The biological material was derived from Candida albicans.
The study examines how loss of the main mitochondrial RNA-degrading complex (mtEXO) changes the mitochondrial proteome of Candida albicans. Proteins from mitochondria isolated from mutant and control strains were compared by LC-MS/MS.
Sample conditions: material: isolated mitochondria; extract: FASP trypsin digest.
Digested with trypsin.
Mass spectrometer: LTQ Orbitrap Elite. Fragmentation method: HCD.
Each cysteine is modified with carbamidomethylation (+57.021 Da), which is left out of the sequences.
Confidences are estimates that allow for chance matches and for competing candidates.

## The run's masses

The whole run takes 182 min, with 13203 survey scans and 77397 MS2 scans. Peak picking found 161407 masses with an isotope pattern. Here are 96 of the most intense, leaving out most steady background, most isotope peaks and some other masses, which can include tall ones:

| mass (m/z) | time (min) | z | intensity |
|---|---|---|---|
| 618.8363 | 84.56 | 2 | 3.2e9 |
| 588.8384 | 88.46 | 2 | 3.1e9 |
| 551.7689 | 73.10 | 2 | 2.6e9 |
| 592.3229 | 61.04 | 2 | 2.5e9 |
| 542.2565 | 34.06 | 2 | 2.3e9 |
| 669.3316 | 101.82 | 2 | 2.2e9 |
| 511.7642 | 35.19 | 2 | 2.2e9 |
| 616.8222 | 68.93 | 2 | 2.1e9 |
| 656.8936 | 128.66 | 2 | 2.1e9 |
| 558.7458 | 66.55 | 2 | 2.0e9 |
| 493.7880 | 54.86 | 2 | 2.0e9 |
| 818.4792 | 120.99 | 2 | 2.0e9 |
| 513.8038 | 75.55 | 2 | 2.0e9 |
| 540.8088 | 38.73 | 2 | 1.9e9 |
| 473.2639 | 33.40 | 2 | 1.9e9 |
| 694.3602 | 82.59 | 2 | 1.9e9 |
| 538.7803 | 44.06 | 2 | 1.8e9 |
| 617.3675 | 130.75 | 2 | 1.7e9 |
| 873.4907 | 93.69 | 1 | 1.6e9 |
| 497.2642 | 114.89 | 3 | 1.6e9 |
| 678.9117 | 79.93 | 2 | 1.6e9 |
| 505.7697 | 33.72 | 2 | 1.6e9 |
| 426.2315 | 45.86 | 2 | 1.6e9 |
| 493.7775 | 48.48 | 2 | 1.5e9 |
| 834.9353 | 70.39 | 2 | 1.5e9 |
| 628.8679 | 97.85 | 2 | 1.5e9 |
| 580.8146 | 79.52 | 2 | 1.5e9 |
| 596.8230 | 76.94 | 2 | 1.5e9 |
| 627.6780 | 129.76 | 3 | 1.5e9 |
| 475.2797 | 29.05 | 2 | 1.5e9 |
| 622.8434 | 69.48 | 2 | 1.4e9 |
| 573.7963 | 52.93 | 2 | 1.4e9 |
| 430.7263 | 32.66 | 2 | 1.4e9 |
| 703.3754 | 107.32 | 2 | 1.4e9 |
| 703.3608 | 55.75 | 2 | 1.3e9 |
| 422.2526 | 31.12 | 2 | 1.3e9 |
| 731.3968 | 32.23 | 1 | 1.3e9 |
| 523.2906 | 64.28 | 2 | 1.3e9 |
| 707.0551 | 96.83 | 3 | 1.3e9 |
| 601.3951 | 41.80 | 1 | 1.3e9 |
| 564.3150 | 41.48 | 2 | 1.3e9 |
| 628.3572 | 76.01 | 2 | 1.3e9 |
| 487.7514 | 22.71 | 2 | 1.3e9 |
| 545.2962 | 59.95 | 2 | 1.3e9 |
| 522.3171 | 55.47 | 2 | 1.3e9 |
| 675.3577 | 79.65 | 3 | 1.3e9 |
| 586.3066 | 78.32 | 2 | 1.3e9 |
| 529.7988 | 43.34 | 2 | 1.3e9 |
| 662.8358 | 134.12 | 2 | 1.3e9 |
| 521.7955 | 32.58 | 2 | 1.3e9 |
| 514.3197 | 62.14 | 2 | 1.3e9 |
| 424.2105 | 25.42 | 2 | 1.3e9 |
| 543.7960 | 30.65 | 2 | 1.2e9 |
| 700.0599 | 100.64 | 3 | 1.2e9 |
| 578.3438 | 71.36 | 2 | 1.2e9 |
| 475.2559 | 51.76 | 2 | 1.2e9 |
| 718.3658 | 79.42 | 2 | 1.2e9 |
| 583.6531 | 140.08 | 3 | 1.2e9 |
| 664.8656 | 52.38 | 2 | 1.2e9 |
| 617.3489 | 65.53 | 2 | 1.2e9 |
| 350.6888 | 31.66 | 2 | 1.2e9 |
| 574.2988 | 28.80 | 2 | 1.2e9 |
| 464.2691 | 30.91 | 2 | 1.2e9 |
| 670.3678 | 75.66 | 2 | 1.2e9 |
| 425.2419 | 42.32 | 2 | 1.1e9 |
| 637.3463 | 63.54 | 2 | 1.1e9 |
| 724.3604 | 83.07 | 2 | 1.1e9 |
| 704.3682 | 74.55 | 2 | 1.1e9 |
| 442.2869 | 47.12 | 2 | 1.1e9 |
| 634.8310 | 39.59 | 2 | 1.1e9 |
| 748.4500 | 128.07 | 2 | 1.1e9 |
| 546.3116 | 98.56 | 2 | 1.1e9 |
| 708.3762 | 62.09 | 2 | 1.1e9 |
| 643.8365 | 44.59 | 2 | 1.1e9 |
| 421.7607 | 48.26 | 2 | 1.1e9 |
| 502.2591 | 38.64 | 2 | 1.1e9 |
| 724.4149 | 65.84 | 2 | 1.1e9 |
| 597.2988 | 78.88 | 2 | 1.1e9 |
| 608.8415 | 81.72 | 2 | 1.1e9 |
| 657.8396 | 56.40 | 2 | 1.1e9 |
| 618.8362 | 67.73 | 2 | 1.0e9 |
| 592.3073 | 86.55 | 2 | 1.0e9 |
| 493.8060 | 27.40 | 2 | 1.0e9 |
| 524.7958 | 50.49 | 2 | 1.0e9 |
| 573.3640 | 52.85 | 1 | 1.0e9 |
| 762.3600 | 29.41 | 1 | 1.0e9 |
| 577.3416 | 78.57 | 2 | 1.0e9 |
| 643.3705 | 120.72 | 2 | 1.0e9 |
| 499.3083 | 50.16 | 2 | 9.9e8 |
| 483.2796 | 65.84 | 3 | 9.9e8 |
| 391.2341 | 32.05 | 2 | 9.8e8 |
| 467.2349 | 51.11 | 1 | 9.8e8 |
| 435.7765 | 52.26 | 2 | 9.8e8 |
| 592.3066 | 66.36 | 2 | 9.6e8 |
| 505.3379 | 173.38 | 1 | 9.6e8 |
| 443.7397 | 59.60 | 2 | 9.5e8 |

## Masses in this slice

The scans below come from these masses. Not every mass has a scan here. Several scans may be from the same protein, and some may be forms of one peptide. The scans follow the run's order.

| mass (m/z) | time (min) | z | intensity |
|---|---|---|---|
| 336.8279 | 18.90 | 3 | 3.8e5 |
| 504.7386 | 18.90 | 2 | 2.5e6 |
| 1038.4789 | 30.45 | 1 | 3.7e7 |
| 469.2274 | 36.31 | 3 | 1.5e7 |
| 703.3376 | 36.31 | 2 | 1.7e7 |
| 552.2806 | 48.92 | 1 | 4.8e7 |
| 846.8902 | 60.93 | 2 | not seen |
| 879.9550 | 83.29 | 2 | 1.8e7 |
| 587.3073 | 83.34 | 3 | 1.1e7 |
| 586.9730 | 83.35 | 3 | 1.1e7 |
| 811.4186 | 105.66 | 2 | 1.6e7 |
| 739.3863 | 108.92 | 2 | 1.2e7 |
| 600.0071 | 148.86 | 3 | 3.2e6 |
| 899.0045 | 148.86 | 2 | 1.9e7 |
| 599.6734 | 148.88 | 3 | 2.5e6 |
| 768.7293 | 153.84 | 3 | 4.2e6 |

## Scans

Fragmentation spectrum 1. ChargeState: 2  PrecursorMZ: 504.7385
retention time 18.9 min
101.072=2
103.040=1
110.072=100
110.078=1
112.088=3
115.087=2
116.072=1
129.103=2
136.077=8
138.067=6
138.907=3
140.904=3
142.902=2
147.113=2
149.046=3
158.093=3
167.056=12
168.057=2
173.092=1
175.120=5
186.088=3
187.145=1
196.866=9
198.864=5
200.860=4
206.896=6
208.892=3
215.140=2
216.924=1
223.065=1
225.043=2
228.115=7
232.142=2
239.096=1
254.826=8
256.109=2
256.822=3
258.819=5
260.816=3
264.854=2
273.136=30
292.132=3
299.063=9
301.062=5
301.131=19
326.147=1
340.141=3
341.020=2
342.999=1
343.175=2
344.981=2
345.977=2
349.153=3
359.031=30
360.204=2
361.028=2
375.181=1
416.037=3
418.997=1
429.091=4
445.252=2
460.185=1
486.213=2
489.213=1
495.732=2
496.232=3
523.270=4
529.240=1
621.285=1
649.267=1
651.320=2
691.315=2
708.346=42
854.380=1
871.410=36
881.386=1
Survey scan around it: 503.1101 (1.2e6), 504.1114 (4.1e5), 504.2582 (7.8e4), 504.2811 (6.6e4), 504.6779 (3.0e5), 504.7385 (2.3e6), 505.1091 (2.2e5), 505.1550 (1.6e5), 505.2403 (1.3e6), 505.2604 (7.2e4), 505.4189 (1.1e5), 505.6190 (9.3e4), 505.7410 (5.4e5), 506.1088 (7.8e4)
Best candidate: HYGQYQGR, 0.99
Protein: Phosphoglycerate mutase (GPM2, Q59VM6)
Assignments: y1 = 175.120, y2 = 232.142, y3 = 360.204, y4 = 523.270, y5 = 651.320, y6 = 708.346, y7 = 871.410, b2 = 301.131, b4 = 486.213, y1-NH3 = 158.093, y3-NH3 = 343.175, y6-NH3 = 691.315, y7-NH3 = 854.380, b3-H2O = 340.141, a2 = 273.136, precursor-H2O++ = 495.732, precursor-NH3++ = 496.232, int(GQ) = 186.088, int(QY) = 292.132, int(YGQ) = 349.153, imm(Q) = 101.072, imm(H) = 110.072, imm(R-NH3) = 112.088, imm(Y) = 136.077

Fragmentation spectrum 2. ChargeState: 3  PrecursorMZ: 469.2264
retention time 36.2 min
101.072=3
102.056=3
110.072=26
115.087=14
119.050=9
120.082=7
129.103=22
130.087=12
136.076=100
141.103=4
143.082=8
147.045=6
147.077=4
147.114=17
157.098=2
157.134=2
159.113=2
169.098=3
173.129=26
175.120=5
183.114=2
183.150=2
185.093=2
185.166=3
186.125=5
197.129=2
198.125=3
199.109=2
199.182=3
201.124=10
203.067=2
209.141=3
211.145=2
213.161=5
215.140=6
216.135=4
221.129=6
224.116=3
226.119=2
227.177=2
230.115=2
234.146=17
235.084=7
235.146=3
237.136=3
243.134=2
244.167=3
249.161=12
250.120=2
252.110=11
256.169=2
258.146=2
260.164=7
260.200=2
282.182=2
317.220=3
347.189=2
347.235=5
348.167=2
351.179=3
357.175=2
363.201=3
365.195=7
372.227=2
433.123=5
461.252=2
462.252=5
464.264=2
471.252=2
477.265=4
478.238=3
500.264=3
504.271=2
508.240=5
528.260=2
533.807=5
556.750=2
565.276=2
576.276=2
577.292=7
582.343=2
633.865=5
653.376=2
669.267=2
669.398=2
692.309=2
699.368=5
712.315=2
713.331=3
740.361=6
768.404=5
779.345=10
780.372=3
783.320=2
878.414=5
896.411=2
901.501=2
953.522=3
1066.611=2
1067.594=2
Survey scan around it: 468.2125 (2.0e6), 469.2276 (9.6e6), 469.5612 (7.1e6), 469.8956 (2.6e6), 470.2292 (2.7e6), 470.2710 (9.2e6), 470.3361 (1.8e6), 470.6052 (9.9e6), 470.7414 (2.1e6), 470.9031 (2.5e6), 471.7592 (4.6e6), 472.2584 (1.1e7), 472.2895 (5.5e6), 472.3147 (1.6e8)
Best candidate: YLNHVSDDDISK, 0.99
Protein: Phosphoglycerate mutase (GPM2, Q59VM6)
Assignments: y1 = 147.114, y2 = 234.146, y6 = 692.309, y7 = 779.345, y8 = 878.414, y9++ = 508.240, b4 = 528.260, y1-H2O = 129.103, y1-NH3 = 130.087, y2-H2O = 216.135, y10-NH3++ = 556.750, a2 = 249.161, a3 = 363.201, a4 = 500.264, int(IS-CO) = 173.129, int(IS-H2O) = 183.114, int(IS) = 201.124, int(SD) = 203.067, int(HV-CO) = 209.141, int(NH-CO) = 224.116, int(HV) = 237.136, int(NH) = 252.110, int(NHV) = 351.179, int(LNH) = 365.195, int(SDDD) = 433.123, int(LNHV) = 464.264, imm(H) = 110.072, imm(Y) = 136.076

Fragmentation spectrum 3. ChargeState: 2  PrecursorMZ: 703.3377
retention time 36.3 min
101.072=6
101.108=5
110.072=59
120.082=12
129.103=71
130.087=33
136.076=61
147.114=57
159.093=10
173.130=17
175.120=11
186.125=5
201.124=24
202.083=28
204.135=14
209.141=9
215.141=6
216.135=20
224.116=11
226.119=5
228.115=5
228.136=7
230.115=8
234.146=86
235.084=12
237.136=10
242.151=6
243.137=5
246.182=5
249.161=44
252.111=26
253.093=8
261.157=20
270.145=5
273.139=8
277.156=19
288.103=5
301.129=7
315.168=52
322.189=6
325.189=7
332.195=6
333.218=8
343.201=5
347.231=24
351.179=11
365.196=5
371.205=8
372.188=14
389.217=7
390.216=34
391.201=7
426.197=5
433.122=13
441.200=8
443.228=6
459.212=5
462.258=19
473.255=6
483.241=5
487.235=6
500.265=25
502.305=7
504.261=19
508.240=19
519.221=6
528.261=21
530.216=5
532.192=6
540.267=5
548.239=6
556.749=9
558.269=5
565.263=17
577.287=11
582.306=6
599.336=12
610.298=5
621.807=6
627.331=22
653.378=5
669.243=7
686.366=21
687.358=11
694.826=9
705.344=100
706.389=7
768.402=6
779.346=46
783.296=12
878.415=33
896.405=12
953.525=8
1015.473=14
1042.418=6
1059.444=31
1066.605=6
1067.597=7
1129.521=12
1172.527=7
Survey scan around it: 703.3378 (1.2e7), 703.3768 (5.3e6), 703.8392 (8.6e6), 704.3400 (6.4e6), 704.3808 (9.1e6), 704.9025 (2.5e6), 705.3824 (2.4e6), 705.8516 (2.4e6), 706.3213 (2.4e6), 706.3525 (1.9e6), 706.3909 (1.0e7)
The same neutral mass as scan 2, in a different charge state and at about the same time. Recurring here: scan 2's b4, y1, y2, y7, y8 and y9++.
Best candidate: YLNHVSDDDISK, 0.99
Protein: Phosphoglycerate mutase (GPM2, Q59VM6)
Assignments: y1 = 147.114, y2 = 234.146, y3 = 347.231, y4 = 462.258, y5 = 577.287, y7 = 779.346, y8 = 878.415, y9 = 1015.473, y9++ = 508.240, y10 = 1129.521, y10++ = 565.263, y11++ = 621.807, b2 = 277.156, b3 = 391.201, b4 = 528.261, b5 = 627.331, b9 = 1059.444, b10 = 1172.527, y1-H2O = 129.103, y1-NH3 = 130.087, y2-H2O = 216.135, y10-NH3++ = 556.749, b5-NH3 = 610.298, b9-NH3 = 1042.418, a2 = 249.161, a4 = 500.265, a5 = 599.336, precursor-NH3++ = 694.826, int(IS-CO) = 173.130, int(IS) = 201.124, int(HV-CO) = 209.141, int(NH-CO) = 224.116, int(LN) = 228.136, int(HV) = 237.136, int(NH) = 252.111, int(NHV) = 351.179, int(LNH) = 365.196, int(SDDD) = 433.122, imm(K) = 101.108, imm(H) = 110.072, imm(Y) = 136.076

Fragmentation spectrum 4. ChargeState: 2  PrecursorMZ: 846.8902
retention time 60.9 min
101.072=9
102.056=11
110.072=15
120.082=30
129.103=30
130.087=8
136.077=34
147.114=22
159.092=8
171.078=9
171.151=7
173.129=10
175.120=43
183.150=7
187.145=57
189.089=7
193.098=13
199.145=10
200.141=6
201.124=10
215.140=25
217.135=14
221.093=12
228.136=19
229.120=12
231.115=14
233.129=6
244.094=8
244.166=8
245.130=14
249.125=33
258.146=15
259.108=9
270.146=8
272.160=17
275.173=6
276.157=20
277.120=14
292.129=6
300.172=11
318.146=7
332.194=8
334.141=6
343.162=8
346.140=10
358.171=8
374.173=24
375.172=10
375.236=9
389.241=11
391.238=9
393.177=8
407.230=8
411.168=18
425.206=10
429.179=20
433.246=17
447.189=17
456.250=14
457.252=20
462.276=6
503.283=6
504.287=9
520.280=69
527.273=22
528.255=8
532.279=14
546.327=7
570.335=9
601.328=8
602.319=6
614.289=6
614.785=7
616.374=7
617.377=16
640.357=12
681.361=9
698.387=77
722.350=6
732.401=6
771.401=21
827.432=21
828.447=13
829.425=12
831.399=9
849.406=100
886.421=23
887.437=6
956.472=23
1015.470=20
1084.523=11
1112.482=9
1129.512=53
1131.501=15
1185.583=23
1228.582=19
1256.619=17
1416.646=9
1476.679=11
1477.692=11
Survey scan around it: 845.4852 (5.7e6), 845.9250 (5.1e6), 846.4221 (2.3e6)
Best candidate: EFSTVNEDMINTHR, 0.99
Protein: Oxidant-induced cell-cycle arrest protein 5 (GYP2, A0A1D8PMC9)
Assignments: y1 = 175.120, y4 = 527.273, y5 = 640.357, y6 = 771.401, y7 = 886.421, y8 = 1015.470, y9 = 1129.512, y10 = 1228.582, b2 = 277.120, y9-NH3 = 1112.482, b2-H2O = 259.108, b3-H2O = 346.140, b4-H2O = 447.189, a1 = 102.056, a2 = 249.125, int(VNE) = 343.162, imm(H) = 110.072, imm(F) = 120.082

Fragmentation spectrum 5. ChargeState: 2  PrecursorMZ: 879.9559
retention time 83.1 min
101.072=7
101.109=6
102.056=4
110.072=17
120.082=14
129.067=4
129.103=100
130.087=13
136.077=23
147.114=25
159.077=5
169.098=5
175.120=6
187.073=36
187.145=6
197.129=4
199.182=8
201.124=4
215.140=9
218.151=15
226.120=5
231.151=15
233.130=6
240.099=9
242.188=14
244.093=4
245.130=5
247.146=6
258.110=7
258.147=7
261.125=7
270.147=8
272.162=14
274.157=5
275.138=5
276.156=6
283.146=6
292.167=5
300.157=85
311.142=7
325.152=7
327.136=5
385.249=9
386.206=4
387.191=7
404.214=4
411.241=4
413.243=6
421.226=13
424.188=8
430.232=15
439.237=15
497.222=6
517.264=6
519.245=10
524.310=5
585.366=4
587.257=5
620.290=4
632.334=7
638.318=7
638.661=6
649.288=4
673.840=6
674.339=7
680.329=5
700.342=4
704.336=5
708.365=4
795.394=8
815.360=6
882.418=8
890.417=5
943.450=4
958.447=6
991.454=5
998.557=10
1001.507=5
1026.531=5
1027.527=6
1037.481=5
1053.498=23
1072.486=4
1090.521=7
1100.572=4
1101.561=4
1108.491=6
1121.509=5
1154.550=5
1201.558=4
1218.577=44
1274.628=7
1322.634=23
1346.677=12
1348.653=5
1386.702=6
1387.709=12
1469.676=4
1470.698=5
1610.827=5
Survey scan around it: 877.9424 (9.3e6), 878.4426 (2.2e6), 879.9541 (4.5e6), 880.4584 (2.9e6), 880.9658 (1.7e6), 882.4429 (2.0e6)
Best candidate: GELIKPYYYLDQEK, 0.99
Protein: Phosphoglycerate mutase (GPM2, Q59VM6)
Assignments: y1 = 147.114, y2 = 276.156, y3 = 404.214, y4 = 519.245, y5 = 632.334, y6 = 795.394, y9 = 1218.577, y10 = 1346.677, y10++ = 673.840, b2 = 187.073, b3 = 300.157, b4 = 413.243, y1-H2O = 129.103, y1-NH3 = 130.087, y2-H2O = 258.147, y3-H2O = 386.206, y3-NH3 = 387.191, y9-NH3 = 1201.558, b5-NH3 = 524.310, a2 = 159.077, a3 = 272.162, a4 = 385.249, int(PYY) = 424.188, int(PYYY) = 587.257, int(PYYYL) = 700.342, imm(Q) = 101.072, imm(K) = 101.109, imm(E) = 102.056, imm(Y) = 136.077, y10++ 13C = 674.339
Probably mixed in: KYFPATPFEYSPDAK, charge 2, m/z 880.93; its peaks: y2 = 218.151, b2 = 292.167, y4 = 430.232, b3 = 439.237, y5 = 517.264, y6 = 680.329, y9 = 1053.498, y10 = 1154.550, y12 = 1322.634

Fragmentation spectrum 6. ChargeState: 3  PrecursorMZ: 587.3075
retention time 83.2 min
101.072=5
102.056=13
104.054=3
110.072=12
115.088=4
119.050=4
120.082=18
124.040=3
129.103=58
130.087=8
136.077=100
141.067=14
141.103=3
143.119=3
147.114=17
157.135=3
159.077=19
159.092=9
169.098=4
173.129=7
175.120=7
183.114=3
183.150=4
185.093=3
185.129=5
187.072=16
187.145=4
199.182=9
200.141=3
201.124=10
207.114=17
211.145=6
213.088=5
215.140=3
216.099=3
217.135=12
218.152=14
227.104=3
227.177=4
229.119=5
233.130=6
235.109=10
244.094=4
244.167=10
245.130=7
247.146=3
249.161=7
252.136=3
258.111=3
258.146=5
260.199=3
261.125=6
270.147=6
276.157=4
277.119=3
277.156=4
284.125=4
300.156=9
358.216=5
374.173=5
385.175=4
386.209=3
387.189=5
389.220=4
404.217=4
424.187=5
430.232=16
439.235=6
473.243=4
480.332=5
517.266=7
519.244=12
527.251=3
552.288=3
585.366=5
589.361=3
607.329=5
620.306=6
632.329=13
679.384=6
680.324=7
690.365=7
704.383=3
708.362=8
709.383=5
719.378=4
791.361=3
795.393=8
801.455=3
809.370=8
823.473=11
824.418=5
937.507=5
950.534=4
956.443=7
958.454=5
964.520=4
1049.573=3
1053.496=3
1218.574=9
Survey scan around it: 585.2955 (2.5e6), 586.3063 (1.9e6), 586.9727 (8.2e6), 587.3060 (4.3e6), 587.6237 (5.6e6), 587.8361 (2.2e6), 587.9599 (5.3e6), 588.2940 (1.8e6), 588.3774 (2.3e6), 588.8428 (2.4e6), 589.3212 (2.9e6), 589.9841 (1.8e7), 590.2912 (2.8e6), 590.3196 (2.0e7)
Best candidate: GELIKPYYYLDQEK selected as M+1, 0.99
Protein: Phosphoglycerate mutase (GPM2, Q59VM6)
Assignments: y1 = 147.114, y2 = 276.157, y3 = 404.217, y4 = 519.244, y5 = 632.329, y6 = 795.393, y7 = 958.454, y9 = 1218.574, b2 = 187.072, b3 = 300.156, b7 = 801.455, b8 = 964.520, y1-H2O = 129.103, y1-NH3 = 130.087, y2-H2O = 258.146, y3-H2O = 386.209, y3-NH3 = 387.189, a2 = 159.077, int(KPY) = 389.220, int(PYY) = 424.187, int(KPYY) = 552.288, imm(Q) = 101.072, imm(E) = 102.056, imm(Y) = 136.077

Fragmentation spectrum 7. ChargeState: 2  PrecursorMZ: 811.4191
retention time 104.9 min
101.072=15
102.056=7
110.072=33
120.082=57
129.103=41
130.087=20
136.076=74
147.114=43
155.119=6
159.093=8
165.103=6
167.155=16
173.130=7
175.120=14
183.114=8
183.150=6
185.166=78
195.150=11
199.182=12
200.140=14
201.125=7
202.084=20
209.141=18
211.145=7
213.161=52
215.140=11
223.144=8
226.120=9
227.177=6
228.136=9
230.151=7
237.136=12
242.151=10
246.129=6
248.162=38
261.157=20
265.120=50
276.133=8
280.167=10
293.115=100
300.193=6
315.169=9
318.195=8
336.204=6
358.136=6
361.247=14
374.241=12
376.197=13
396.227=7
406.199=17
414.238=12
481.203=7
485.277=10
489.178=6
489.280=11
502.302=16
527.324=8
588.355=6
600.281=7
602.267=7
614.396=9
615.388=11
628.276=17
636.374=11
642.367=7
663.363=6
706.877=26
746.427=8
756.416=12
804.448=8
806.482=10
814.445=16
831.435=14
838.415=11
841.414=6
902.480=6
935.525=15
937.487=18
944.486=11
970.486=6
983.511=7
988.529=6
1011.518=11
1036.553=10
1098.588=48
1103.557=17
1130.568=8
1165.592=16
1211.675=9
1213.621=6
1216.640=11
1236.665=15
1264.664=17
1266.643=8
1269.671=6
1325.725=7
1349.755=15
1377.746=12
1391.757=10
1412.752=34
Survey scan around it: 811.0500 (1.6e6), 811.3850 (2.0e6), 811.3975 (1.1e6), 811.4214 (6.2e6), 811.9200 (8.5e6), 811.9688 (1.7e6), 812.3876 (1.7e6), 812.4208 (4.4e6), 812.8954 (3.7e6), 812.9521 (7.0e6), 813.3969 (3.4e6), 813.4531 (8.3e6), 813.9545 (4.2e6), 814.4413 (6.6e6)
Best candidate: YEILDNQMIQLNK, 0.99
Protein: Phosphoglycerate mutase (GPM2, Q59VM6)
Assignments: y1 = 147.114, y2 = 261.157, y3 = 374.241, y4 = 502.302, y5 = 615.388, y6 = 746.427, y8 = 988.529, y9 = 1103.557, y10 = 1216.640, b2 = 293.115, b3 = 406.199, y1-H2O = 129.103, y1-NH3 = 130.087, y4-NH3 = 485.277, a2 = 265.120, int(DNQ) = 358.136, int(DNQM) = 489.178, imm(Q) = 101.072, imm(E) = 102.056, imm(Y) = 136.076

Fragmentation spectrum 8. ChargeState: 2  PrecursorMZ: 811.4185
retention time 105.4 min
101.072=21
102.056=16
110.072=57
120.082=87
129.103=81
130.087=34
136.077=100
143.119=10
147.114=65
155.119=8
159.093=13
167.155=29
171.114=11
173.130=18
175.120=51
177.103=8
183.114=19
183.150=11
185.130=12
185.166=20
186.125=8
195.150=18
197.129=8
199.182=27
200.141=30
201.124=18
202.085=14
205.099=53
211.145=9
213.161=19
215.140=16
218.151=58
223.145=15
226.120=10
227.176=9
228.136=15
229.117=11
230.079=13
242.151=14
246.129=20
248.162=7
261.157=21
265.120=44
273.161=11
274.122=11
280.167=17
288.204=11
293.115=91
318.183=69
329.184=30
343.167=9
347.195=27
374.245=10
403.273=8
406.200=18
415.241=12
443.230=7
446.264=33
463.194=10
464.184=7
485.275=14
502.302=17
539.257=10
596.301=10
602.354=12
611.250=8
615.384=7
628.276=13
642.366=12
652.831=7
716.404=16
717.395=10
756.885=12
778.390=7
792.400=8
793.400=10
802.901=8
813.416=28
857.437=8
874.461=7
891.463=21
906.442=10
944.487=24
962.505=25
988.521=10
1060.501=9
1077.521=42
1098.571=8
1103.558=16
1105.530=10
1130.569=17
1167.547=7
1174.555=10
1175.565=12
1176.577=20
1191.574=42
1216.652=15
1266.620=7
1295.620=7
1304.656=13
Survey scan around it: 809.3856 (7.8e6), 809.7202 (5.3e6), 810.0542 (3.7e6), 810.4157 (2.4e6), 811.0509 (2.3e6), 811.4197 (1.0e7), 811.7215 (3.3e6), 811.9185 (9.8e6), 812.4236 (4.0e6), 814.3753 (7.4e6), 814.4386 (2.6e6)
The same precursor as scan 7. The peaks in common include scan 7's y1, y2, y3, y4, y5, y8, y9 and y10.
Best candidate: YEILDNQMIQLNK, 0.99
Protein: Phosphoglycerate mutase (GPM2, Q59VM6)
Assignments: y1 = 147.114, y2 = 261.157, y3 = 374.245, y4 = 502.302, y5 = 615.384, y8 = 988.521, y9 = 1103.558, y10 = 1216.652, b2 = 293.115, b3 = 406.200, y1-H2O = 129.103, y1-NH3 = 130.087, y4-NH3 = 485.275, a2 = 265.120, precursor-NH3++ = 802.901, imm(Q) = 101.072, imm(E) = 102.056, imm(Y) = 136.077

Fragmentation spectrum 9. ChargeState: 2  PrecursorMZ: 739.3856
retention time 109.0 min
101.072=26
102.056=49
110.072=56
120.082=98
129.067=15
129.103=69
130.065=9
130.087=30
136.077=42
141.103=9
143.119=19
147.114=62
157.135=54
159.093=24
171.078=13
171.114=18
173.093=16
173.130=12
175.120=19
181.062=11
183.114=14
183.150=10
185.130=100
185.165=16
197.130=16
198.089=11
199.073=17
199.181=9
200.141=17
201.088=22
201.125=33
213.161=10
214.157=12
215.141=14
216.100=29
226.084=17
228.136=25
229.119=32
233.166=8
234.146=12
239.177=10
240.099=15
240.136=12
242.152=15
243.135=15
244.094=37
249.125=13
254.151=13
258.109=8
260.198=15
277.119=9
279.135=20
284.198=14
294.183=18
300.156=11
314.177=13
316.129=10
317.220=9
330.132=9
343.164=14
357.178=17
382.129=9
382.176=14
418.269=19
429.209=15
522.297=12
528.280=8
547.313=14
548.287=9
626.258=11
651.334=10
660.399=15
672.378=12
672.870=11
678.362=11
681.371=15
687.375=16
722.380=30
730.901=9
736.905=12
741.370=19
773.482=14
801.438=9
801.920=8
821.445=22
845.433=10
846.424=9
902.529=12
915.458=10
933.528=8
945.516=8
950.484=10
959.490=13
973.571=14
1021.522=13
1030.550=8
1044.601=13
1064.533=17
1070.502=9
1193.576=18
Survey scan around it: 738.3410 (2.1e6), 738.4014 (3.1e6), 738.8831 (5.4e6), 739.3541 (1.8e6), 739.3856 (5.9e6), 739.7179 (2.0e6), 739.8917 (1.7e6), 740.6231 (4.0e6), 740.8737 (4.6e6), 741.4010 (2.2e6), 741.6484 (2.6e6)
Best candidate: LAVENEVAEEVFK selected as M+1, 0.99
Protein: Oxidant-induced cell-cycle arrest protein 5 (GYP2, A0A1D8PMC9)
Assignments: y1 = 147.114, y2 = 294.183, y4 = 522.297, y5 = 651.334, y6 = 722.380, y7 = 821.445, y8 = 950.484, y9 = 1064.533, y10 = 1193.576, b2 = 185.130, b3 = 284.198, y1-H2O = 129.103, y1-NH3 = 130.087, a2 = 157.135, int(AVE) = 300.156, int(AEE) = 330.132, int(VEN) = 343.164, imm(E) = 102.056, imm(F) = 120.082

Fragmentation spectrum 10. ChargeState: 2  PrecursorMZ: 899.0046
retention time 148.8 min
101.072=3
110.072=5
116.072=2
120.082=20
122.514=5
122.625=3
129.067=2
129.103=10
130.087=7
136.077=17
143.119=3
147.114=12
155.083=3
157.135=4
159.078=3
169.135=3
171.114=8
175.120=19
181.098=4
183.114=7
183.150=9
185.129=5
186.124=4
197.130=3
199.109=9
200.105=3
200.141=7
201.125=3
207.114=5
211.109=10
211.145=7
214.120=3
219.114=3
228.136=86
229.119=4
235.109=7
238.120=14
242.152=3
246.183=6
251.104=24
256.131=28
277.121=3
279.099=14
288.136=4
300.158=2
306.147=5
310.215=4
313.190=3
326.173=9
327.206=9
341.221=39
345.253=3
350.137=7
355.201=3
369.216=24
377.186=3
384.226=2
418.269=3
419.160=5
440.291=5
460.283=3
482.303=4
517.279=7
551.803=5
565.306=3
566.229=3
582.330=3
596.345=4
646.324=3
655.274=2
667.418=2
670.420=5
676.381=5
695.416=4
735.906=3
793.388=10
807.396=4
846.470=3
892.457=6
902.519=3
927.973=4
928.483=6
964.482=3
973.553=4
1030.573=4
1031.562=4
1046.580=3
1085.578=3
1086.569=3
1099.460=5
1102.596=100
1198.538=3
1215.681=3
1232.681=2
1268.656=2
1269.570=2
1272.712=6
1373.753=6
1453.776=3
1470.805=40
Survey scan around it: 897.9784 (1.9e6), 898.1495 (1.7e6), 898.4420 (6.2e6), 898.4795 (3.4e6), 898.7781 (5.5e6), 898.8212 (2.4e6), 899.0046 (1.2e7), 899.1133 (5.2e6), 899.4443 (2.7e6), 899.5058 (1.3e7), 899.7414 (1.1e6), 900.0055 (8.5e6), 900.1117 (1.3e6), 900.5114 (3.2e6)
Best candidate: INVPTGIPLVFELNDR, 0.99
Protein: Phosphoglycerate mutase (GPM2, Q59VM6)
Assignments: y1 = 175.120, y4 = 517.279, y5 = 646.324, y6 = 793.388, y7 = 892.457, y9 = 1102.596, y9++ = 551.803, y10 = 1215.681, y11 = 1272.712, y12 = 1373.753, y13 = 1470.805, y13++ = 735.906, b2 = 228.136, b3 = 327.206, b6 = 582.330, b7 = 695.416, y9-NH3 = 1085.578, y13-NH3 = 1453.776, b2-NH3 = 211.109, b6-NH3 = 565.306, a2 = 200.141, a7 = 667.418, int(GI-CO) = 143.119, int(TG) = 159.078, int(VP-CO) = 169.135, int(GI) = 171.114, int(PT-H2O) = 181.098, int(IP-CO) = 183.150, int(NV-CO) = 186.124, int(VP) = 197.130, int(PT) = 199.109, int(IP) = 211.145, int(NV) = 214.120, int(PTG-H2O) = 238.120, int(PTG) = 256.131, int(FE) = 277.121, int(PLV) = 310.215, int(VPTG) = 355.201, int(PTGI) = 369.216, imm(F) = 120.082

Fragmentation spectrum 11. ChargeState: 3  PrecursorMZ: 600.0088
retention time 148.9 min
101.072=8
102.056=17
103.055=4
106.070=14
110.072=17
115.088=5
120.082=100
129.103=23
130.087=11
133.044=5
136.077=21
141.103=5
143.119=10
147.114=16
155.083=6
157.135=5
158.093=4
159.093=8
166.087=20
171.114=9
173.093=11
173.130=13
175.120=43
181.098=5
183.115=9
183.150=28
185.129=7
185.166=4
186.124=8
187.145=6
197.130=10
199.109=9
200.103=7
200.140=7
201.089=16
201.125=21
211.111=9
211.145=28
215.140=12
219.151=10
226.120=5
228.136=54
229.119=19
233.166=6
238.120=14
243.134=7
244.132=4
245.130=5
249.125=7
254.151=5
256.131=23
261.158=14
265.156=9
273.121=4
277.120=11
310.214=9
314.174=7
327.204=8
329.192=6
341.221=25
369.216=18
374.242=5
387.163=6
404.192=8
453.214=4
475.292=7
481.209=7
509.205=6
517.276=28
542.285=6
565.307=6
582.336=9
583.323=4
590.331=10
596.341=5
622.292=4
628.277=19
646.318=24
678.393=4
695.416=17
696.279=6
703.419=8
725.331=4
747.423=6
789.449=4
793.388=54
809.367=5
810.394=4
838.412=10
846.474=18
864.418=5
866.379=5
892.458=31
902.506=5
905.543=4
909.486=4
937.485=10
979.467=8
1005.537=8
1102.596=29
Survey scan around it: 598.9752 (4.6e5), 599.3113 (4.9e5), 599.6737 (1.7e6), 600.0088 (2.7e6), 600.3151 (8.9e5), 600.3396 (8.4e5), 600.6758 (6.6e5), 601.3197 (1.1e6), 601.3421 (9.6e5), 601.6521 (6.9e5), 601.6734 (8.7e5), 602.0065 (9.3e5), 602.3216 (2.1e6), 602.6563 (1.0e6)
Best candidate: INVPTGIPLVFELNDR selected as M+1, 0.99
Protein: Phosphoglycerate mutase (GPM2, Q59VM6)
Assignments: y1 = 175.120, y3 = 404.192, y4 = 517.276, y5 = 646.318, y6 = 793.388, y7 = 892.458, y8 = 1005.537, y9 = 1102.596, b2 = 228.136, b3 = 327.204, b6 = 582.336, b7 = 695.416, b9 = 905.543, y1-NH3 = 158.093, y2-NH3 = 273.121, y3-NH3 = 387.163, b2-NH3 = 211.111, b6-NH3 = 565.307, b7-NH3 = 678.393, a2 = 200.140, int(PTG-H2O) = 238.120, int(PTG) = 256.131, int(PLV) = 310.214, int(PTGI) = 369.216, imm(E) = 102.056, imm(F) = 120.082

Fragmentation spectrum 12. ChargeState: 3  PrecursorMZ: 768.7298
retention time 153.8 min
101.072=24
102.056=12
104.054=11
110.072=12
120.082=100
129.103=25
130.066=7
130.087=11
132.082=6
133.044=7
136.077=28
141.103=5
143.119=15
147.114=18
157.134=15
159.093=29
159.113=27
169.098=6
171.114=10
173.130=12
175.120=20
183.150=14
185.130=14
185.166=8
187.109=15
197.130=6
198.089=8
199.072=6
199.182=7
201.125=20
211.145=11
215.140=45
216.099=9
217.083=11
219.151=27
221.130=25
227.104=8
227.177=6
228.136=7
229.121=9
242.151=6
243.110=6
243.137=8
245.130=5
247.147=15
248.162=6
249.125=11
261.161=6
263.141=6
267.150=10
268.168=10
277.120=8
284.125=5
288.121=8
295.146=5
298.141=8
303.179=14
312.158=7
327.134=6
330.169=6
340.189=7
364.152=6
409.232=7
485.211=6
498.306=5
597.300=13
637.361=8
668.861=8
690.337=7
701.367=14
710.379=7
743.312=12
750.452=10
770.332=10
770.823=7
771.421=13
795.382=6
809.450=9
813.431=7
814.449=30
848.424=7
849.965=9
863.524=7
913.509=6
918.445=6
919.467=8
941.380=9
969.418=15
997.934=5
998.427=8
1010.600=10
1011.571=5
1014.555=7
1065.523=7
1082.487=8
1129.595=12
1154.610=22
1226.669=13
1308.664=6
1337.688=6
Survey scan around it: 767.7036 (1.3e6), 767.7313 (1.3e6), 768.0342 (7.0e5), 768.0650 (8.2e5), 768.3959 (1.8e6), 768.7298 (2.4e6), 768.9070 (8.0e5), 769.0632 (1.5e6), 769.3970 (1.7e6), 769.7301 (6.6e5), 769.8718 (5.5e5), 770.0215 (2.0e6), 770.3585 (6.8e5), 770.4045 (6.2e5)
Best candidate: VFESLVQNTMPMLWEHITK selected as M+1, 0.85
Protein: Oxidant-induced cell-cycle arrest protein 5 (GYP2, A0A1D8PMC9)
Assignments: y1 = 147.114, y2 = 248.162, y4 = 498.306, y6 = 813.431, y9 = 1154.610, b2 = 247.147, y1-H2O = 129.103, y1-NH3 = 130.087, a2 = 219.151, int(ESL-H2O) = 312.158, int(ESL) = 330.169, int(FES) = 364.152, imm(Q) = 101.072, imm(E) = 102.056, imm(M) = 104.054, imm(H) = 110.072, imm(F) = 120.082, imm(W) = 159.093

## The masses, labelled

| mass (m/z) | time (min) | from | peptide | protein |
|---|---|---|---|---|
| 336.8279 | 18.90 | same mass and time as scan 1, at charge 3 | HYGQYQGR | GPM2 |
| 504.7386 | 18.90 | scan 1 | HYGQYQGR | GPM2 |
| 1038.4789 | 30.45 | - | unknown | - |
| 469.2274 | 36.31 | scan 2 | YLNHVSDDDISK | GPM2 |
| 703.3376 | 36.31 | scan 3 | YLNHVSDDDISK | GPM2 |
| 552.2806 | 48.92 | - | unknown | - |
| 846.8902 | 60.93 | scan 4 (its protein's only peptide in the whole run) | EFSTVNEDMINTHR | GYP2 (rests on one peptide) |
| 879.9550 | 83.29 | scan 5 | GELIKPYYYLDQEK | GPM2 |
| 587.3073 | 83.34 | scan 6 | GELIKPYYYLDQEK selected as M+1 | GPM2 |
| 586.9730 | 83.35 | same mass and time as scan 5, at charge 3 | GELIKPYYYLDQEK | GPM2 |
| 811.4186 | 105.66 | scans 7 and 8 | YEILDNQMIQLNK | GPM2 |
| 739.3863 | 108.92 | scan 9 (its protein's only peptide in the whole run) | LAVENEVAEEVFK selected as M+1 | GYP2 (rests on one peptide) |
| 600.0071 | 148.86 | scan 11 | INVPTGIPLVFELNDR selected as M+1 | GPM2 |
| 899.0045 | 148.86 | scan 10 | INVPTGIPLVFELNDR | GPM2 |
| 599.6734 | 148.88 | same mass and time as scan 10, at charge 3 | INVPTGIPLVFELNDR | GPM2 |
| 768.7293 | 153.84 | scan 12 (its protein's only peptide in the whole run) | VFESLVQNTMPMLWEHITK selected as M+1 | GYP2 (rests on one peptide) |

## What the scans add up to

- Scans 1, 2, 3, 5, 6, 7, 8, 10 and 11: 5 peptides of Phosphoglycerate mutase (GPM2, Q59VM6). These scans cover residues 91-98, 168-180 and 197-238 of its 261 residues.
- Scans 4, 9 and 12: 3 peptides of Oxidant-induced cell-cycle arrest protein 5 (GYP2, A0A1D8PMC9). These scans cover residues 374-392, 497-510 and 682-694 of its 942 residues.